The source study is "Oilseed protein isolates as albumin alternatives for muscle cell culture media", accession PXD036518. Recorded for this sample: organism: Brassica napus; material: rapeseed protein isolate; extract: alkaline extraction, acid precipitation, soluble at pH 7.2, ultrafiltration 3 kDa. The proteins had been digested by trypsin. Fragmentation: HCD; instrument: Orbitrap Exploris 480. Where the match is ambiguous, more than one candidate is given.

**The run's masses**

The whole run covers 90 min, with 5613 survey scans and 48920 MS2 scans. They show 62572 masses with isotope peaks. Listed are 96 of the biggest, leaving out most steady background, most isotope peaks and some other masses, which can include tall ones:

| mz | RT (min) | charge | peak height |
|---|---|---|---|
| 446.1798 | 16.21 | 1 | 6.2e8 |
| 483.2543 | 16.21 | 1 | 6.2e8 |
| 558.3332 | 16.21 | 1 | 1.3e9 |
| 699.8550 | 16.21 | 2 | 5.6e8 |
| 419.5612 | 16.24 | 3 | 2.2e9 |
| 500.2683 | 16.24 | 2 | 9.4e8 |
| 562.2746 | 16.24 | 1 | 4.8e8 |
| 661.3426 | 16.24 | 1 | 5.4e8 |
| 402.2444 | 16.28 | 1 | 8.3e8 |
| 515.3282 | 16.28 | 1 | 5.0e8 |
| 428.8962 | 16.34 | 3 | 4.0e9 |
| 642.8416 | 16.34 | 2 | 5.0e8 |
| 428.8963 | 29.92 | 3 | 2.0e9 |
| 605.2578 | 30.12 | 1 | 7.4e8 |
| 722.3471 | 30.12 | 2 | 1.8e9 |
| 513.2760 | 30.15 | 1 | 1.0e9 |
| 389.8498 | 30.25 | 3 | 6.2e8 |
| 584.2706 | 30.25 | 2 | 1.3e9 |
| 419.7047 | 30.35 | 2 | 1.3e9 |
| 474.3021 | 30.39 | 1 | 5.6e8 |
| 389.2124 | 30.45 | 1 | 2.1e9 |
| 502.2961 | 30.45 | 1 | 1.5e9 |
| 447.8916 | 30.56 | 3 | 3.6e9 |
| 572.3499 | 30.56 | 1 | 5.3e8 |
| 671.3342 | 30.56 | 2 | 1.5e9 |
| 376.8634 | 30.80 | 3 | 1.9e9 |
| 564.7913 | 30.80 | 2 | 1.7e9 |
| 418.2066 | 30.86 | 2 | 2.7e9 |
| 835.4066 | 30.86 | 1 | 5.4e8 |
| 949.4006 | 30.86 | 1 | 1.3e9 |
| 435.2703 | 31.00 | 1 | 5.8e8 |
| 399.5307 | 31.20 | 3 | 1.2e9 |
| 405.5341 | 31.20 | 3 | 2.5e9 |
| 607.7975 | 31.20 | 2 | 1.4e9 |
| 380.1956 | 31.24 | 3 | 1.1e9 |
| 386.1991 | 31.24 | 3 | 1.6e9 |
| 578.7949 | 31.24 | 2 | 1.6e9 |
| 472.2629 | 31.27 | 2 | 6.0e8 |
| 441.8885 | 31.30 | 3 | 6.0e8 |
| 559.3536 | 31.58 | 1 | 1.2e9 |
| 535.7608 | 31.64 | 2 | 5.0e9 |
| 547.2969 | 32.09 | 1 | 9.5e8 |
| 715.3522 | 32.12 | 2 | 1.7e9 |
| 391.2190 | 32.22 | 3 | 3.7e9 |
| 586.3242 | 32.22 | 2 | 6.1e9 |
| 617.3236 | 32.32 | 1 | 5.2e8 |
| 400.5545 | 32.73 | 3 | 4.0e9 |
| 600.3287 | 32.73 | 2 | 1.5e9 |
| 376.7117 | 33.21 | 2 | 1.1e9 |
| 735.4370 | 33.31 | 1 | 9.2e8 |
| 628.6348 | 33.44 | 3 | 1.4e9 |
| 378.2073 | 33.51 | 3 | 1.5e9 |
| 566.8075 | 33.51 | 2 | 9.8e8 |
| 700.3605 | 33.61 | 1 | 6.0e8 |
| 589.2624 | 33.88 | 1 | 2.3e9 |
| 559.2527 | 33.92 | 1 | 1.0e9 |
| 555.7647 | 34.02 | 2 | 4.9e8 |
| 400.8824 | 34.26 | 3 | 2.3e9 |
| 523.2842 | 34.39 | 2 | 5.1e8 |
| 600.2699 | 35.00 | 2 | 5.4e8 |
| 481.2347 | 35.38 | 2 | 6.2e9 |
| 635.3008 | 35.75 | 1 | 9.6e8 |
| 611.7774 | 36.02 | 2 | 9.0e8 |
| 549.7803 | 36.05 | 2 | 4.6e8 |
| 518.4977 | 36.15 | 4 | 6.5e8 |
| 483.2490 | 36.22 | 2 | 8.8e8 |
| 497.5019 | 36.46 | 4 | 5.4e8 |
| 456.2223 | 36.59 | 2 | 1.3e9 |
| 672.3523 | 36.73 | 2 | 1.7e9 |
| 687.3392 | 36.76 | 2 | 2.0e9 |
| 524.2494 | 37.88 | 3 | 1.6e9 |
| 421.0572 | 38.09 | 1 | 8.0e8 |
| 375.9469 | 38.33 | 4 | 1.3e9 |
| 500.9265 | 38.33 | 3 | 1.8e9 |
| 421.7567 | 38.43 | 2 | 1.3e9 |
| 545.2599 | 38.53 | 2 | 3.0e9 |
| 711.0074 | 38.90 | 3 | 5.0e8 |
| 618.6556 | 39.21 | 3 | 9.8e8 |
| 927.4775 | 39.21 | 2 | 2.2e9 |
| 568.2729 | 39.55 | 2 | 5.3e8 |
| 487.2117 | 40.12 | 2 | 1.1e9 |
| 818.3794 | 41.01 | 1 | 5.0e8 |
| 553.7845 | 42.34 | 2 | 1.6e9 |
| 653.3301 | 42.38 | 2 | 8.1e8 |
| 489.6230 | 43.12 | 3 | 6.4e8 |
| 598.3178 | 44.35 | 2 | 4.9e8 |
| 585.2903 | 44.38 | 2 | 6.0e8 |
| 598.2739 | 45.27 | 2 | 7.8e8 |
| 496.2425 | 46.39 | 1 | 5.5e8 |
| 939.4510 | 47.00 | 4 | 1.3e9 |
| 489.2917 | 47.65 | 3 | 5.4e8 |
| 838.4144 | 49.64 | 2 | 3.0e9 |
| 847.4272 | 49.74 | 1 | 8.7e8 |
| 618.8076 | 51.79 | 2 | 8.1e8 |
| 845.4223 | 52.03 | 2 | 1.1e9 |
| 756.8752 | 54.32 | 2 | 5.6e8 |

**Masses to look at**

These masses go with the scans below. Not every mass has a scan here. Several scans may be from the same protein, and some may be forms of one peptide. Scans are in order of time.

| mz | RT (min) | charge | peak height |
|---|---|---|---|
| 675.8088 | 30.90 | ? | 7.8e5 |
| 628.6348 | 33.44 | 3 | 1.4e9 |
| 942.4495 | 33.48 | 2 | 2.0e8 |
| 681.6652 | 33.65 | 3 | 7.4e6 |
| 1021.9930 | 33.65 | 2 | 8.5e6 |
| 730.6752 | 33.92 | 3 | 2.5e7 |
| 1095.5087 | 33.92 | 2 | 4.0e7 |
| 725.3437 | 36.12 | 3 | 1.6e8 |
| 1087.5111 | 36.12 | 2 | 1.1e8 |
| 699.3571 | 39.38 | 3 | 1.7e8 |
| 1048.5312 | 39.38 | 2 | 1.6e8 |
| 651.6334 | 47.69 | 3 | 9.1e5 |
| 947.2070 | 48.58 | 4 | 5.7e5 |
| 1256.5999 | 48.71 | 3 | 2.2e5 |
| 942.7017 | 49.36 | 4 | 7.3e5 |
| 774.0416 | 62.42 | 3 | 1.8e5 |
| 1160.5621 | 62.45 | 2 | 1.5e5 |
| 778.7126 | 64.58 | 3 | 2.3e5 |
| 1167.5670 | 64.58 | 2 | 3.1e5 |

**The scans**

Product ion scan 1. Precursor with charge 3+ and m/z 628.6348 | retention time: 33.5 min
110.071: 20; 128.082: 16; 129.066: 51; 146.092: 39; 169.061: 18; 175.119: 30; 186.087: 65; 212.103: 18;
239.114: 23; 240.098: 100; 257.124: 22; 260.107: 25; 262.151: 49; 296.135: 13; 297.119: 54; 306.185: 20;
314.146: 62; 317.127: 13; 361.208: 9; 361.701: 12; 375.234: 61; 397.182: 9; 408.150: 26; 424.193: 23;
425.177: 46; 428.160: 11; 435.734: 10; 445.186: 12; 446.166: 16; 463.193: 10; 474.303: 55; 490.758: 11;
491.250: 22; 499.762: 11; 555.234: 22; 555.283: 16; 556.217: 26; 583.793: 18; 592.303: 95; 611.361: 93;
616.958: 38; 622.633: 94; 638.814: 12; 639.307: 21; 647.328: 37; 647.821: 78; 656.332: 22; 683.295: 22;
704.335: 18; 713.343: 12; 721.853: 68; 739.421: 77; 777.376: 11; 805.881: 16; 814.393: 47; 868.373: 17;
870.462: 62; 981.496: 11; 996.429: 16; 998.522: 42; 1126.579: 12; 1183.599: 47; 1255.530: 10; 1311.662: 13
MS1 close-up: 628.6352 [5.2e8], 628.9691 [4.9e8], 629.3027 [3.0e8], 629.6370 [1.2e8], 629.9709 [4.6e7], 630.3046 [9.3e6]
Matched peaks:
- 175.12: y1
- 262.15: y2
- 375.23: y3
- 474.30: y4
- 611.36: y5
- 306.19: y5++
- 739.42: y6
- 870.46: y7
- 435.73: y7++
- 998.52: y8
- 499.76: y8++
- 1126.58: y9
- 1183.60: y10
- 592.30: y10++
- 1311.66: y11
- 656.33: y11++
- 721.85: y12++
- 814.39: y14++
- 257.12: b2
- 314.15: b3
- 361.21: y6-H2O++
- 361.70: y6-NH3++
- 981.50: y8-NH3
- 490.76: y8-H2O++
- 491.25: y8-NH3++
- 555.28: y9-NH3++
- 583.79: y10-NH3++
- 647.33: y11-H2O++
- 647.82: y11-NH3++
- 713.34: y12-NH3++
- 777.38: y13-NH3++
- 805.88: y14-NH3++
- 239.11: b2-H2O
- 240.10: b2-NH3
- 296.14: b3-H2O
- 297.12: b3-NH3
- 424.19: b4-H2O
- 425.18: b4-NH3
- 555.23: b5-H2O
- 556.22: b5-NH3
- 683.30: b6-H2O
- 868.37: b8-H2O
- 996.43: b9-H2O
- 1255.53: b11-H2O
- 622.63: prec-H2O+++
- 186.09: int. QG
- 260.11: int. QM
- 317.13: int. GQM
- 445.19: int. QGQM
- 110.07: imm(H)
Peptide matches:
1. QQGQMQGQQMQHVISR - 0.99

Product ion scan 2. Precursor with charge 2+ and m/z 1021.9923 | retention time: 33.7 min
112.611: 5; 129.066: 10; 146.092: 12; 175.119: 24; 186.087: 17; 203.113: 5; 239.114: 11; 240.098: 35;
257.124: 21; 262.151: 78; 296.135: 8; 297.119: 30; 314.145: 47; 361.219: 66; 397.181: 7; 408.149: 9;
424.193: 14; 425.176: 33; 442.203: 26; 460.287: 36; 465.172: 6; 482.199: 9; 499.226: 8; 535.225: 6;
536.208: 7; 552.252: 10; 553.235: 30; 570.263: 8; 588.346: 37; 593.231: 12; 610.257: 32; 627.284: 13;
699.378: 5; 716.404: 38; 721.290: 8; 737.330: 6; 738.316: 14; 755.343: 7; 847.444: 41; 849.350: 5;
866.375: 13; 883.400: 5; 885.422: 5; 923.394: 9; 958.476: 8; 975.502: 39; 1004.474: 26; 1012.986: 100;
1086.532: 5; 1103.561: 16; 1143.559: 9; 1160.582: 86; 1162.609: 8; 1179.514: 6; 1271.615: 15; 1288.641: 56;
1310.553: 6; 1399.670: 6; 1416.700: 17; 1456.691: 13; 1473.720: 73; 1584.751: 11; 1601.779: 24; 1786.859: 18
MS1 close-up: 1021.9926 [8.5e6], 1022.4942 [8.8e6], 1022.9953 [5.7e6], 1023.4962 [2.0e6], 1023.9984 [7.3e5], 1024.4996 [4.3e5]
Matched peaks:
- 175.12: y1
- 262.15: y2
- 361.22: y3
- 460.29: y4
- 588.35: y5
- 716.40: y6
- 847.44: y7
- 975.50: y8
- 1103.56: y9
- 1160.58: y10
- 1288.64: y11
- 1416.70: y12
- 1473.72: y13
- 1601.78: y14
- 1786.86: y16
- 257.12: b2
- 314.15: b3
- 442.20: b4
- 570.26: b5
- 627.28: b6
- 755.34: b7
- 883.40: b8
- 699.38: y6-NH3
- 958.48: y8-NH3
- 1086.53: y9-NH3
- 1143.56: y10-NH3
- 1271.62: y11-NH3
- 1399.67: y12-NH3
- 1456.69: y13-NH3
- 1584.75: y14-NH3
- 885.42: y16-NH3++
- 239.11: b2-H2O
- 240.10: b2-NH3
- 296.14: b3-H2O
- 297.12: b3-NH3
- 424.19: b4-H2O
- 425.18: b4-NH3
- 552.25: b5-H2O
- 553.24: b5-NH3
- 610.26: b6-NH3
- 737.33: b7-H2O
- 738.32: b7-NH3
- 866.38: b8-NH3
- 923.39: b9-NH3
- 1179.51: b11-NH3
- 1310.55: b12-NH3
- 1012.99: prec-H2O++
- 186.09: int. QG
Peptide matches:
1. QQGQQGQQGQQMQQVVSR - 0.99

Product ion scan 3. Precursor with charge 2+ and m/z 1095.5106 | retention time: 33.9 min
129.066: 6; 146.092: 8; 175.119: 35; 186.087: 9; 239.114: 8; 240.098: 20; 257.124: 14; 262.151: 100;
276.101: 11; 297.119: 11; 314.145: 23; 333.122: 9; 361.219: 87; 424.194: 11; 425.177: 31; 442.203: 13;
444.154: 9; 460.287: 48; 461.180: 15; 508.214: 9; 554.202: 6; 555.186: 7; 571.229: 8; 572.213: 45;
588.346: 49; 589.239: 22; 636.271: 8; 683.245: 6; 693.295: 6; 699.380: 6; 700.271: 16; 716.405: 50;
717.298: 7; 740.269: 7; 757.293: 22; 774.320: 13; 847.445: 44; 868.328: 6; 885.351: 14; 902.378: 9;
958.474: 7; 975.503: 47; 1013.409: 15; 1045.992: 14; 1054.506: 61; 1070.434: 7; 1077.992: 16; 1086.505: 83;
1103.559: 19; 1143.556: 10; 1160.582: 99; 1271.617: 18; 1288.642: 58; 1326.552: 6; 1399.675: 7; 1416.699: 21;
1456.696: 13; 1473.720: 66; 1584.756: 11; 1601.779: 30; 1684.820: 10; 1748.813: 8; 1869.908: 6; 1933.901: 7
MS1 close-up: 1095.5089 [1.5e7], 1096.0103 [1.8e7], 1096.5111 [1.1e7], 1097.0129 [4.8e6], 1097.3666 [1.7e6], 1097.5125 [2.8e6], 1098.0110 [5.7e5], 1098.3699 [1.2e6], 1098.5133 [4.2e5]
Matched peaks:
- 175.12: y1
- 262.15: y2
- 361.22: y3
- 460.29: y4
- 588.35: y5
- 716.41: y6
- 847.45: y7
- 975.50: y8
- 1103.56: y9
- 1160.58: y10
- 1288.64: y11
- 1416.70: y12
- 1473.72: y13
- 1601.78: y14
- 1748.81: y15
- 1933.90: y17
- 257.12: b2
- 314.15: b3
- 442.20: b4
- 589.24: b5
- 717.30: b6
- 774.32: b7
- 902.38: b8
- 699.38: y6-NH3
- 958.47: y8-NH3
- 1143.56: y10-NH3
- 1271.62: y11-NH3
- 1399.68: y12-NH3
- 1456.70: y13-NH3
- 1584.76: y14-NH3
- 1684.82: y15-CH4SO
- 1869.91: y17-CH4SO
- 239.11: b2-H2O
- 240.10: b2-NH3
- 297.12: b3-NH3
- 424.19: b4-H2O
- 425.18: b4-NH3
- 571.23: b5-H2O
- 572.21: b5-NH3
- 700.27: b6-NH3
- 757.29: b7-NH3
- 885.35: b8-NH3
- 1013.41: b9-NH3
- 1070.43: b10-NH3
- 1326.55: b12-NH3
- 1086.51: prec-H2O++
- 186.09: int. QG
- 276.10: int. QM[Oxidation]
- 333.12: int. GQM[Oxidation]
- 461.18: int. QGQM[Oxidation]
Peptide matches:
1. QQGQM[Oxidation]QGQQGQQMQQVVSR - 0.99

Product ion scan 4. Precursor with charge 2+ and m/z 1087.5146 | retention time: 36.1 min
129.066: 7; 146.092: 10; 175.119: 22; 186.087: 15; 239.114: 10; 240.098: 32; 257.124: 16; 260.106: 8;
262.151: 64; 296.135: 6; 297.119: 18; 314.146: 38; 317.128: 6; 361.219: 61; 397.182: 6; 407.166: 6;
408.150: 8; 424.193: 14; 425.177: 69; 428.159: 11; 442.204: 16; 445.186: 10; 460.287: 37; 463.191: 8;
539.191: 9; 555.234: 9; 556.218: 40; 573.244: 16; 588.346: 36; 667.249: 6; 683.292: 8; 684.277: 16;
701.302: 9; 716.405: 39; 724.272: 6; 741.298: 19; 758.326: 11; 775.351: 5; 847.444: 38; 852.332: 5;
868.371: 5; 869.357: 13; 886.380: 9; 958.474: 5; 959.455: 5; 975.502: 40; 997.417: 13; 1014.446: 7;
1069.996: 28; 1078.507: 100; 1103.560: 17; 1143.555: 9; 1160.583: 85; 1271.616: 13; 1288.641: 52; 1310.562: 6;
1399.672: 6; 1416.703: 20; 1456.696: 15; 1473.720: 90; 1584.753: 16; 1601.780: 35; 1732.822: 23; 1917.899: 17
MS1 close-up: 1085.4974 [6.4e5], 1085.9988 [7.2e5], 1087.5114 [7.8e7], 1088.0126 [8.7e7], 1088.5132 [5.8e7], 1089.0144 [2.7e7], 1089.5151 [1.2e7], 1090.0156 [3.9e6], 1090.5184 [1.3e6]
Against scan 3, the neutral mass is about 15.99 Da lighter. Shared peaks include that scan's y7, y8, y9, y10, y11, y12, y13 and y14. Shifted by that mass: that scan's b5 to 573.24, b6 to 701.30, b7 to 758.33, b8 to 886.38, y15 to 1732.82.
Matched peaks:
- 175.12: y1
- 262.15: y2
- 361.22: y3
- 460.29: y4
- 588.35: y5
- 716.41: y6
- 847.44: y7
- 975.50: y8
- 1103.56: y9
- 1160.58: y10
- 1288.64: y11
- 1416.70: y12
- 1473.72: y13
- 1601.78: y14
- 1732.82: y15
- 1917.90: y17
- 959.46: y17++
- 257.12: b2
- 314.15: b3
- 442.20: b4
- 573.24: b5
- 701.30: b6
- 758.33: b7
- 886.38: b8
- 1014.45: b9
- 958.47: y8-NH3
- 1143.56: y10-NH3
- 1271.62: y11-NH3
- 1399.67: y12-NH3
- 1456.70: y13-NH3
- 1584.75: y14-NH3
- 239.11: b2-H2O
- 240.10: b2-NH3
- 296.14: b3-H2O
- 297.12: b3-NH3
- 424.19: b4-H2O
- 425.18: b4-NH3
- 555.23: b5-H2O
- 556.22: b5-NH3
- 683.29: b6-H2O
- 684.28: b6-NH3
- 741.30: b7-NH3
- 868.37: b8-H2O
- 869.36: b8-NH3
- 997.42: b9-NH3
- 1310.56: b12-NH3
- 1078.51: prec-H2O++
- 186.09: int. QG
- 260.11: int. QM
- 317.13: int. GQM
- 445.19: int. QGQM
Peptide matches:
1. QQGQMQGQQGQQMQQVVSR - 0.99

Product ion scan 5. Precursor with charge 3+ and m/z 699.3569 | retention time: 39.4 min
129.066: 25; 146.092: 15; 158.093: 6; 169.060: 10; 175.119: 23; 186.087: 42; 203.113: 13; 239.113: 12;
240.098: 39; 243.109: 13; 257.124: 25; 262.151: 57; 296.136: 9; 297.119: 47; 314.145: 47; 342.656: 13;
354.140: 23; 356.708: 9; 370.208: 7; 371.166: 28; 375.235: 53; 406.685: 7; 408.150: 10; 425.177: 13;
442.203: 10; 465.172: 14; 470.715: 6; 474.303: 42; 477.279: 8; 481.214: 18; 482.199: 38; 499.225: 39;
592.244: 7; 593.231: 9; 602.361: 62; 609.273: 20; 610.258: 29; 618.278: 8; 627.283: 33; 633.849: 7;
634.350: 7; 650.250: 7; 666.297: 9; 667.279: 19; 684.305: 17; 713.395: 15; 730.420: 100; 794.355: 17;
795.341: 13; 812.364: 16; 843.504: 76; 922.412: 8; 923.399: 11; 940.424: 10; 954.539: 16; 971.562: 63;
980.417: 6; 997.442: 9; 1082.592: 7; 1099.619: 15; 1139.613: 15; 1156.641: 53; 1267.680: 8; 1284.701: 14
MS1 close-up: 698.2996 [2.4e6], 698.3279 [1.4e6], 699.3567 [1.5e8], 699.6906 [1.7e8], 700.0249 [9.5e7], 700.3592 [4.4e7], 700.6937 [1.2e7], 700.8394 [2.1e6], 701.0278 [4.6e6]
Matched peaks:
- 175.12: y1
- 262.15: y2
- 375.24: y3
- 474.30: y4
- 602.36: y5
- 730.42: y6
- 843.50: y7
- 971.56: y8
- 1099.62: y9
- 1156.64: y10
- 1284.70: y11
- 257.12: b2
- 314.15: b3
- 371.17: b4
- 499.23: b5
- 627.28: b6
- 684.31: b7
- 812.36: b8
- 940.42: b9
- 997.44: b10
- 158.09: y1-NH3
- 713.40: y6-NH3
- 356.71: y6-H2O++
- 954.54: y8-NH3
- 477.28: y8-H2O++
- 1082.59: y9-NH3
- 1139.61: y10-NH3
- 1267.68: y11-NH3
- 633.85: y11-H2O++
- 239.11: b2-H2O
- 240.10: b2-NH3
- 296.14: b3-H2O
- 297.12: b3-NH3
- 354.14: b4-NH3
- 481.21: b5-H2O
- 482.20: b5-NH3
- 609.27: b6-H2O
- 610.26: b6-NH3
- 666.30: b7-H2O
- 667.28: b7-NH3
- 794.36: b8-H2O
- 795.34: b8-NH3
- 922.41: b9-H2O
- 923.40: b9-NH3
- 980.42: b10-NH3
- 186.09: int. QG
- 243.11: int. QGG
- 370.21: int. QQL
- 442.20: int. QQGQ
- 634.35: y11-H2O++ isotope
Peptide matches:
1. QQGGQQGQQGQQLQQVISR - 0.99

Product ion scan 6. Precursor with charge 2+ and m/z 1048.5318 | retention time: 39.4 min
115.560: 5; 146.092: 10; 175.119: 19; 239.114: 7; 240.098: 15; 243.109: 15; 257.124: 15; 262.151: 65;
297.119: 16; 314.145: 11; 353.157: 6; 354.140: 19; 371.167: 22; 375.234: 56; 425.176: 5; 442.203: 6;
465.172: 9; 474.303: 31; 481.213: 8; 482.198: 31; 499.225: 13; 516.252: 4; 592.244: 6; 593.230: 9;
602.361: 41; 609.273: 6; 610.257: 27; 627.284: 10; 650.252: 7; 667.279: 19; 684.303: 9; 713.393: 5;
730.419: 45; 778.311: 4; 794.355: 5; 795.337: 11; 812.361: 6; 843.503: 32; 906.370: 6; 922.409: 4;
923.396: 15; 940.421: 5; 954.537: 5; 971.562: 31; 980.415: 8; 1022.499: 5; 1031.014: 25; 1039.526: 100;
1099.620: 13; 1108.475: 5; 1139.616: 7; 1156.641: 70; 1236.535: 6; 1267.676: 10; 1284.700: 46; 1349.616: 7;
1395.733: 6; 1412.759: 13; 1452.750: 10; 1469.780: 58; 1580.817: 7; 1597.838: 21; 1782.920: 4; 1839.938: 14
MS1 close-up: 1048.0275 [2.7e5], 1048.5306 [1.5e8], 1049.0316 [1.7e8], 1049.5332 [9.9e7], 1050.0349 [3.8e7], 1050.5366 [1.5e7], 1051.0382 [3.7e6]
The same neutral mass as scan 5, at another charge and at about the same time. The peaks in common include that scan's y4, y5, y6, y7, y8, y9, y10 and y11.
Matched peaks:
- 175.12: y1
- 262.15: y2
- 375.23: y3
- 474.30: y4
- 602.36: y5
- 730.42: y6
- 843.50: y7
- 971.56: y8
- 1099.62: y9
- 1156.64: y10
- 1284.70: y11
- 1412.76: y12
- 1469.78: y13
- 1597.84: y14
- 1782.92: y16
- 1839.94: y17
- 257.12: b2
- 314.15: b3
- 371.17: b4
- 499.23: b5
- 627.28: b6
- 684.30: b7
- 812.36: b8
- 940.42: b9
- 713.39: y6-NH3
- 954.54: y8-NH3
- 1139.62: y10-NH3
- 1267.68: y11-NH3
- 1395.73: y12-NH3
- 1452.75: y13-NH3
- 1580.82: y14-NH3
- 239.11: b2-H2O
- 240.10: b2-NH3
- 297.12: b3-NH3
- 353.16: b4-H2O
- 354.14: b4-NH3
- 481.21: b5-H2O
- 482.20: b5-NH3
- 609.27: b6-H2O
- 610.26: b6-NH3
- 667.28: b7-NH3
- 794.36: b8-H2O
- 795.34: b8-NH3
- 922.41: b9-H2O
- 923.40: b9-NH3
- 980.42: b10-NH3
- 1108.48: b11-NH3
- 1236.54: b12-NH3
- 1349.62: b13-NH3
- 1039.53: prec-H2O++
- 243.11: int. QGG
- 442.20: int. QQGQ
Peptide matches:
1. QQGGQQGQQGQQLQQVISR - 0.99

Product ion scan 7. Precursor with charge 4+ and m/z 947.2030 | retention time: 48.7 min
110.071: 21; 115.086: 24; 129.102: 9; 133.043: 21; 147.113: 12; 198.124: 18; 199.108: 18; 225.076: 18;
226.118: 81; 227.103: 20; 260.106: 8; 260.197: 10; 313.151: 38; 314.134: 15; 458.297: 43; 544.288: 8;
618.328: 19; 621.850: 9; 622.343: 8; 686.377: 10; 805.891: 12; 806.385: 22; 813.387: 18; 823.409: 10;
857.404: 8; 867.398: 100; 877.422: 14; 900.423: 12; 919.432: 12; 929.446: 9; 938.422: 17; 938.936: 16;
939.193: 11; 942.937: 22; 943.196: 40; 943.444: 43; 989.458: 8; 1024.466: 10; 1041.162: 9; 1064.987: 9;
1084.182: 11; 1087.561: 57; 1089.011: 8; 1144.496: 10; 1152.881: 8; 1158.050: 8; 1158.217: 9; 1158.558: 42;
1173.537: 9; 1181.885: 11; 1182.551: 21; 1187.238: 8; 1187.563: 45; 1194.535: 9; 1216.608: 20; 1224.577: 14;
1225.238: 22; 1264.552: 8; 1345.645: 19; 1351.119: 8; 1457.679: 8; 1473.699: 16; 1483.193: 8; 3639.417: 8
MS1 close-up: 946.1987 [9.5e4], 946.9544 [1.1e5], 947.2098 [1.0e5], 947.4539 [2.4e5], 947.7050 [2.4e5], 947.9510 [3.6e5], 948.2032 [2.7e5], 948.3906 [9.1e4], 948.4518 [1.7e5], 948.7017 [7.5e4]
Matched peaks:
- 147.11: y1
- 260.20: y2
- 458.30: y4
- 618.33: y5
- 877.42: y7
- 1087.56: y9
- 544.29: y9++
- 1216.61: y10
- 1345.65: y11
- 1473.70: y12
- 805.89: y13++
- 1158.56: y28+++
- 1187.56: y29+++
- 226.12: b2
- 313.15: b3
- 823.41: b7
- 622.34: b11++
- 686.38: b12++
- 857.40: b21+++
- 900.42: b22+++
- 129.10: y1-H2O
- 806.39: b7-NH3
- 198.12: a2
- 942.94: prec-NH3++++
- 199.11: int. PT
- 227.10: int. PQ[Deamidated]
- 260.11: int. C[Carbamidomethyl]V
- 314.13: int. SPQ[Deamidated]
- 110.07: imm(H)
- 133.04: imm(C(cam))
- 943.20: prec-NH3++++ isotope
- 943.44: prec-NH3++++ 2nd isotope
Peptide matches:
1. PQSPQ[Deamidated]QRPPLLQQC[Carbamidomethyl]C[Carbamidomethyl]NELHQEEPLC[Carbamidomethyl]VC[Carbamidomethyl]PTLK - 0.40
2. PQSPQQ[Deamidated]RPPLLQQC[Carbamidomethyl]C[Carbamidomethyl]NELHQEEPLC[Carbamidomethyl]VC[Carbamidomethyl]PTLK - 0.30
3. PQ[Deamidated]SPQQRPPLLQQC[Carbamidomethyl]C[Carbamidomethyl]NELHQEEPLC[Carbamidomethyl]VC[Carbamidomethyl]PTLK - 0.15
4. PQSPQQR[Deamidated]PPLLQQC[Carbamidomethyl]C[Carbamidomethyl]NELHQEEPLC[Carbamidomethyl]VC[Carbamidomethyl]PTLK - 0.05
The fragments leave the site open.

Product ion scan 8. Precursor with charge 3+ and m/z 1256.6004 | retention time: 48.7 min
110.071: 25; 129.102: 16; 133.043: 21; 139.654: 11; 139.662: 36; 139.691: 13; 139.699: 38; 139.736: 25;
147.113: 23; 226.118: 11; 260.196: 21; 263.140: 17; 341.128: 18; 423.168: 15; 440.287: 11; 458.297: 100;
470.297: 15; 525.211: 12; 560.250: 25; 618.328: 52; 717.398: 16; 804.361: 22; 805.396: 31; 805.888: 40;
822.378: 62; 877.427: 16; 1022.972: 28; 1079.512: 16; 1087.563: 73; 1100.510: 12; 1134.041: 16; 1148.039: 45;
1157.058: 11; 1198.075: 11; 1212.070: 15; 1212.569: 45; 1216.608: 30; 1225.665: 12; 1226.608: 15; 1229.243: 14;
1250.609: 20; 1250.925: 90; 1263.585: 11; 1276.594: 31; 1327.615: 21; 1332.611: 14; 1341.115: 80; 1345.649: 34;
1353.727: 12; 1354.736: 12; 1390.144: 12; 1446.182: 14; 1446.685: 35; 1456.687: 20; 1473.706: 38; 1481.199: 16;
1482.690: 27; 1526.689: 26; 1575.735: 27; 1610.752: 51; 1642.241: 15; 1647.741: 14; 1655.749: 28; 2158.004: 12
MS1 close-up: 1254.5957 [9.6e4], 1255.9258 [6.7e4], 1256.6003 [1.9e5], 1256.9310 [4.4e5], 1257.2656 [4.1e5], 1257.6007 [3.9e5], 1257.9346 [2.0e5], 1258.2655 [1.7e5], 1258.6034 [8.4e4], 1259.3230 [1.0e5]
Matched peaks:
- 147.11: y1
- 260.20: y2
- 458.30: y4
- 618.33: y5
- 717.40: y6
- 877.43: y7
- 1087.56: y9
- 1216.61: y10
- 1345.65: y11
- 1473.71: y12
- 1610.75: y13
- 805.89: y13++
- 226.12: b2
- 805.40: b7
- 1225.67: b11
- 1353.73: b12
- 1022.97: b17++
- 2158.00: b18
- 1079.51: b18++
- 1148.04: b19++
- 1212.07: b20++
- 1276.59: b21++
- 1341.12: b22++
- 1446.18: b24++
- 1575.74: b26++
- 1655.75: b27++
- 129.10: y1-H2O
- 440.29: y4-H2O
- 1456.69: y12-NH3
- 1332.61: b22-NH3++
- 1250.93: prec-NH3+++
- 110.07: imm(H)
- 133.04: imm(C(cam))
- 1354.74: b12 isotope
- 1446.69: b24++ isotope
Peptide matches:
1. PQSPQ[Ammonia-loss]QRPPLLQQC[Carbamidomethyl]C[Carbamidomethyl]NELHQEEPLC[Carbamidomethyl]VC[Carbamidomethyl]PTLK - 0.35
2. PQSPQQ[Ammonia-loss]RPPLLQQC[Carbamidomethyl]C[Carbamidomethyl]NELHQEEPLC[Carbamidomethyl]VC[Carbamidomethyl]PTLK - 0.35
The fragments leave the site open.

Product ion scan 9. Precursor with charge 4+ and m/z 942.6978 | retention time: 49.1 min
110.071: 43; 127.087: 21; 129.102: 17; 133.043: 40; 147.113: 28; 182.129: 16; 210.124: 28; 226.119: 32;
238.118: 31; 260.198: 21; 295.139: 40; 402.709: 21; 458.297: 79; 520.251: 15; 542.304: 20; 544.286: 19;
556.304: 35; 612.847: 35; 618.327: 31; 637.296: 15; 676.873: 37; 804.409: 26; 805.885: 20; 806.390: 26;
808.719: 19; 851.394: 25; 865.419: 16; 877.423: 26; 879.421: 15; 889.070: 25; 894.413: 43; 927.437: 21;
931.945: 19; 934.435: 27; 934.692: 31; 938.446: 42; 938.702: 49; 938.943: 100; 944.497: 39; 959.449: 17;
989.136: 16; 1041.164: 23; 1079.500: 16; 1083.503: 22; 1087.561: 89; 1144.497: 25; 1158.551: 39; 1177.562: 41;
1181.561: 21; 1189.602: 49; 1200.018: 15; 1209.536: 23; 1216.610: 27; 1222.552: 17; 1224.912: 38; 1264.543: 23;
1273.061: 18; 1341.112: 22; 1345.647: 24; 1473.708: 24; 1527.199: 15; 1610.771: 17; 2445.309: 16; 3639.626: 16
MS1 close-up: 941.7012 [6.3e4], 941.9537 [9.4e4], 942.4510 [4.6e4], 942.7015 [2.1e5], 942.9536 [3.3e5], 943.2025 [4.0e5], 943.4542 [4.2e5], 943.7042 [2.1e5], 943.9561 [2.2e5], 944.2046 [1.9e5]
Matched peaks:
- 147.11: y1
- 260.20: y2
- 458.30: y4
- 618.33: y5
- 877.42: y7
- 1087.56: y9
- 544.29: y9++
- 1216.61: y10
- 1345.65: y11
- 1473.71: y12
- 1610.77: y13
- 805.89: y13++
- 1181.56: y29+++
- 226.12: b2
- 1079.50: b18++
- 851.39: b21+++
- 1341.11: b22++
- 894.41: b22+++
- 129.10: y1-H2O
- 295.14: b3-H2O
- 520.25: b5-H2O
- 804.41: b7-H2O
- 402.71: b7-H2O++
- 556.30: b10-H2O++
- 612.85: b11-H2O++
- 676.87: b12-H2O++
- 938.45: prec-NH3++++
- 110.07: imm(H)
- 133.04: imm(C(cam))
- 806.39: y13++ isotope
- 938.70: prec-NH3++++ isotope
Peptide matches:
1. PQSPQQRPPLLQQC[Carbamidomethyl]C[Carbamidomethyl]N[Ammonia-loss]ELHQEEPLC[Carbamidomethyl]VC[Carbamidomethyl]PTLK - 0.15
2. PQSPQQRPPLLQ[Ammonia-loss]QC[Carbamidomethyl]C[Carbamidomethyl]NELHQEEPLC[Carbamidomethyl]VC[Carbamidomethyl]PTLK - 0.05
3. PQSPQQRPPLLQQ[Ammonia-loss]C[Carbamidomethyl]C[Carbamidomethyl]NELHQEEPLC[Carbamidomethyl]VC[Carbamidomethyl]PTLK - 0.05
4. PQSPQQ[Ammonia-loss]RPPLLQQC[Carbamidomethyl]C[Carbamidomethyl]NELHQEEPLC[Carbamidomethyl]VC[Carbamidomethyl]PTLK - 0.05
The fragments leave the site open.

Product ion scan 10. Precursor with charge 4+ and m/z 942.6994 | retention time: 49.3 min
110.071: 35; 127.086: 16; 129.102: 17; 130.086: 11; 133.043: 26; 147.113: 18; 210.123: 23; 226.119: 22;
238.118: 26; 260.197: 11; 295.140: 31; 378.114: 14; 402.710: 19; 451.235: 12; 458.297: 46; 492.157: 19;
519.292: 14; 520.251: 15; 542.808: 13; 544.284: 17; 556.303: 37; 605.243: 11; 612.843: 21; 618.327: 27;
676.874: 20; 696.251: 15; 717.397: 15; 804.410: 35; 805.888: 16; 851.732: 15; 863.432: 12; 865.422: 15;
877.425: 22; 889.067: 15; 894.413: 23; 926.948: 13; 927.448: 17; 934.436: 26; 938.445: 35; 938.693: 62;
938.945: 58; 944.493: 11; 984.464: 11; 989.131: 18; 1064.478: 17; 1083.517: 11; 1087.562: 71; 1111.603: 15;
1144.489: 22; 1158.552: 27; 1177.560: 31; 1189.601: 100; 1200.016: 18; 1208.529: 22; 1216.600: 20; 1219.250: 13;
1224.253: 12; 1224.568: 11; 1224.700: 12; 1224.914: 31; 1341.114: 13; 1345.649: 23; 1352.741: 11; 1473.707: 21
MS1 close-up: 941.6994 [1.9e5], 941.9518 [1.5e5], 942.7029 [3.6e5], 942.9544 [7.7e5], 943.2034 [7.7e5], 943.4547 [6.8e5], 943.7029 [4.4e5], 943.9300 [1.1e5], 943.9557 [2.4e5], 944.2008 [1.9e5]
Matched peaks:
- 147.11: y1
- 260.20: y2
- 458.30: y4
- 618.33: y5
- 717.40: y6
- 877.43: y7
- 1087.56: y9
- 544.28: y9++
- 1216.60: y10
- 1345.65: y11
- 1473.71: y12
- 805.89: y13++
- 926.95: y15++
- 1224.25: y30+++
- 226.12: b2
- 1341.11: b22++
- 894.41: b22+++
- 129.10: y1-H2O
- 130.09: y1-NH3
- 295.14: b3-H2O
- 520.25: b5-H2O
- 804.41: b7-H2O
- 402.71: b7-H2O++
- 451.24: b8-H2O++
- 1111.60: b10-H2O
- 556.30: b10-H2O++
- 612.84: b11-H2O++
- 1352.74: b12-H2O
- 676.87: b12-H2O++
- 938.45: prec-NH3++++
- 110.07: imm(H)
- 133.04: imm(C(cam))
- 927.45: y15++ isotope
- 938.69: prec-NH3++++ isotope
- 938.95: prec-NH3++++ 2nd isotope
Peptide matches:
1. PQSPQQRPPLLQQC[Carbamidomethyl]C[Carbamidomethyl]N[Ammonia-loss]ELHQEEPLC[Carbamidomethyl]VC[Carbamidomethyl]PTLK - 0.15
2. PQSPQQRPPLLQQ[Ammonia-loss]C[Carbamidomethyl]C[Carbamidomethyl]NELHQEEPLC[Carbamidomethyl]VC[Carbamidomethyl]PTLK - 0.10
3. PQSPQQRPPLLQ[Ammonia-loss]QC[Carbamidomethyl]C[Carbamidomethyl]NELHQEEPLC[Carbamidomethyl]VC[Carbamidomethyl]PTLK - 0.05
The fragments leave the site open.

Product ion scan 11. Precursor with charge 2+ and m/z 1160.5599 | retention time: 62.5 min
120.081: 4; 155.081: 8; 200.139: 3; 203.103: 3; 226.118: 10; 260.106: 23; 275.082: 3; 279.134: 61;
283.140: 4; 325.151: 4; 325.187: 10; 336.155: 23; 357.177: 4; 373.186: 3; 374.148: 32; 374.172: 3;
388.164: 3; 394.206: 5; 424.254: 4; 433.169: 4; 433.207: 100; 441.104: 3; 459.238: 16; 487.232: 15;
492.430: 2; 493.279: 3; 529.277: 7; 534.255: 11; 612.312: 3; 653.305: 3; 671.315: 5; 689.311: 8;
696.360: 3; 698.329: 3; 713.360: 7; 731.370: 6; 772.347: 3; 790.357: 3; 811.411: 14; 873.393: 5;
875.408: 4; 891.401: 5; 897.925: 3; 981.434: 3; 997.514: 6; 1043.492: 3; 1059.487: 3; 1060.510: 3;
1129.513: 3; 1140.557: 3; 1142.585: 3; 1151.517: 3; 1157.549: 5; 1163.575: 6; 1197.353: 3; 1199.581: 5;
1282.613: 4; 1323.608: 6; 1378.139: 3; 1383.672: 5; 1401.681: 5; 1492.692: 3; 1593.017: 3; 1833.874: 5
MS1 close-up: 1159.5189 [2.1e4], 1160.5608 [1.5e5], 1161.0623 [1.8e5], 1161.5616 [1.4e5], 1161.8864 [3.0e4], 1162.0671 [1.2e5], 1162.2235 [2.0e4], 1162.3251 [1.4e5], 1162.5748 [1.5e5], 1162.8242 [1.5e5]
Matched peaks:
- 279.13: y2
- 336.16: y3
- 433.21: y4
- 534.26: y5
- 1163.58: y10
- 1323.61: y11
- 1833.87: y16
- 260.11: b2
- 374.15: b3
- 487.23: b4
- 811.41: b7
- 997.51: b9
- 1157.55: b10
- 653.31: y11-H2O++
- 459.24: a4
- 155.08: int. PG
- 203.10: int. TT
- 226.12: int. PQ
- 275.08: int. C[Carbamidomethyl]N
- 325.19: int. NIP
- 357.18: int. TTPG
- 373.19: int. PFQ
- 388.16: int. C[Carbamidomethyl]NI
- 529.28: int. PFQK[Formyl]
- 671.32: int. PQVSVC[Carbamidomethyl]
- 731.37: int. PFQK[Formyl]TT
- 120.08: imm(F)
Peptide matches:
1. VC[Carbamidomethyl]NIPQVSVC[Carbamidomethyl]PFQK[Formyl]TTPGPY - 0.90

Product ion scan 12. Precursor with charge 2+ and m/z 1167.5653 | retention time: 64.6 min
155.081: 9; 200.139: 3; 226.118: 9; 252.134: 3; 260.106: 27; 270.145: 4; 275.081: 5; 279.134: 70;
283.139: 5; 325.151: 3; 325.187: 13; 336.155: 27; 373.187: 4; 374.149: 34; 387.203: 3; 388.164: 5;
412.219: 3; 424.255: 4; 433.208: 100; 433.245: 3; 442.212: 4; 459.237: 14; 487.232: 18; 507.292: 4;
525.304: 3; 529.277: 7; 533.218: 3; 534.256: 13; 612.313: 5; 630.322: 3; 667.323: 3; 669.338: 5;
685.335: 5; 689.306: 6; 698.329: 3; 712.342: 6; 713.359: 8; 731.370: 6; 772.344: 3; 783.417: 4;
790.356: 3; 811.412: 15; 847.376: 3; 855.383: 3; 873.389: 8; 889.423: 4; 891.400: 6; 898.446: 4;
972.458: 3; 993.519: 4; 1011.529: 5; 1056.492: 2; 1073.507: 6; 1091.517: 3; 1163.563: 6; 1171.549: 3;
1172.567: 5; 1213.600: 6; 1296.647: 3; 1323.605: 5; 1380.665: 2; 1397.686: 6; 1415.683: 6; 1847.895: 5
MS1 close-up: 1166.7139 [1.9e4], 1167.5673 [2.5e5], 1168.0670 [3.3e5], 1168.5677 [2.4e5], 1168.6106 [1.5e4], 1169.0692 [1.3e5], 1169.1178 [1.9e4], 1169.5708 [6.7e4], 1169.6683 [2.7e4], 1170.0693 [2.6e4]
Matched peaks:
- 279.13: y2
- 336.16: y3
- 433.21: y4
- 534.26: y5
- 1163.56: y10
- 1323.61: y11
- 1847.90: y16
- 260.11: b2
- 374.15: b3
- 487.23: b4
- 712.34: b6
- 811.41: b7
- 898.45: b8
- 1011.53: b9
- 1171.55: b10
- 1415.68: b12
- 993.52: b9-H2O
- 459.24: a4
- 783.42: a7
- 155.08: int. PG
- 226.12: int. PQ
- 252.13: int. PGP
- 275.08: int. C[Carbamidomethyl]N
- 325.19: int. NIP
- 373.19: int. PFQ
- 388.16: int. C[Carbamidomethyl]NI
- 412.22: int. PQVS
- 525.30: int. PQVSI
- 529.28: int. PFQK[Formyl]
- 533.22: int. C[Carbamidomethyl]PFQ
- 630.32: int. PFQK[Formyl]T
- 685.34: int. PQVSIC[Carbamidomethyl]
- 731.37: int. PFQK[Formyl]TT
Peptide matches:
1. VC[Carbamidomethyl]NIPQVSIC[Carbamidomethyl]PFQK[Formyl]TTPGPY - 0.90

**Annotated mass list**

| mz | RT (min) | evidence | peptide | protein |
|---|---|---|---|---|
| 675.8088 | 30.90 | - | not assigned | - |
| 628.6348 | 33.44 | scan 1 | QQGQMQGQQMQHVISR | a variant or close relative of NAP1 |
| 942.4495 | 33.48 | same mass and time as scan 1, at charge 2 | QQGQMQGQQMQHVISR | a variant or close relative of NAP1 |
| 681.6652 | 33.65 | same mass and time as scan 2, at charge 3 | QQGQQGQQGQQMQQVVSR | a variant or close relative of NAP1 |
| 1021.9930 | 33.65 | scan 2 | QQGQQGQQGQQMQQVVSR | a variant or close relative of NAP1 |
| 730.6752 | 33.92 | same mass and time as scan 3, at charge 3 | QQGQM[Oxidation]QGQQGQQMQQVVSR | a variant or close relative of NAP1 |
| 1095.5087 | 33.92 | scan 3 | QQGQM[Oxidation]QGQQGQQMQQVVSR | a variant or close relative of NAP1 |
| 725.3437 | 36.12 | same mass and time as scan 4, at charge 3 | QQGQMQGQQGQQMQQVVSR | a variant or close relative of NAP1 |
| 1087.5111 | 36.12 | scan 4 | QQGQMQGQQGQQMQQVVSR | a variant or close relative of NAP1 |
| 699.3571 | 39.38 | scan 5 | QQGGQQGQQGQQLQQVISR | a variant or close relative of NAP1 |
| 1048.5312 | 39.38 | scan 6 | QQGGQQGQQGQQLQQVISR | a variant or close relative of NAP1 |
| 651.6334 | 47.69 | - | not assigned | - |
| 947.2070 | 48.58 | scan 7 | PQSPQ[Deamidated]QRPPLLQQC[Carbamidomethyl]C[Carbamidomethyl]NELHQEEPLC[Carbamidomethyl]VC[Carbamidomethyl]PTLK (site uncertain) | a variant or close relative of NAP1 |
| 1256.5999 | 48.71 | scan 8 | PQSPQ[Ammonia-loss]QRPPLLQQC[Carbamidomethyl]C[Carbamidomethyl]NELHQEEPLC[Carbamidomethyl]VC[Carbamidomethyl]PTLK (only a guess) | a variant or close relative of NAP1, if the peptide is right |
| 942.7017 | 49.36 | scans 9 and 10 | PQSPQQRPPLLQQC[Carbamidomethyl]C[Carbamidomethyl]N[Ammonia-loss]ELHQEEPLC[Carbamidomethyl]VC[Carbamidomethyl]PTLK (only a guess) | a variant or close relative of NAP1, if the peptide is right |
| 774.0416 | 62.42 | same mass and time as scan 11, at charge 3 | VC[Carbamidomethyl]NIPQVSVC[Carbamidomethyl]PFQK[Formyl]TTPGPY | a variant or close relative of NAP1 |
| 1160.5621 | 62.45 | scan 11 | VC[Carbamidomethyl]NIPQVSVC[Carbamidomethyl]PFQK[Formyl]TTPGPY | a variant or close relative of NAP1 |
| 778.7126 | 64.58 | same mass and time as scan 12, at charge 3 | VC[Carbamidomethyl]NIPQVSIC[Carbamidomethyl]PFQK[Formyl]TTPGPY | a variant or close relative of NAP1 |
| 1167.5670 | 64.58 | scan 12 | VC[Carbamidomethyl]NIPQVSIC[Carbamidomethyl]PFQK[Formyl]TTPGPY | a variant or close relative of NAP1 |

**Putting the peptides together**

- Scans 1, 2, 3, 4, 5, 6, 7, 11 and 12: 7 peptides of Napin (NAP1, P17333) or of its close relatives. Scans 8, 9 and 10 may belong here too.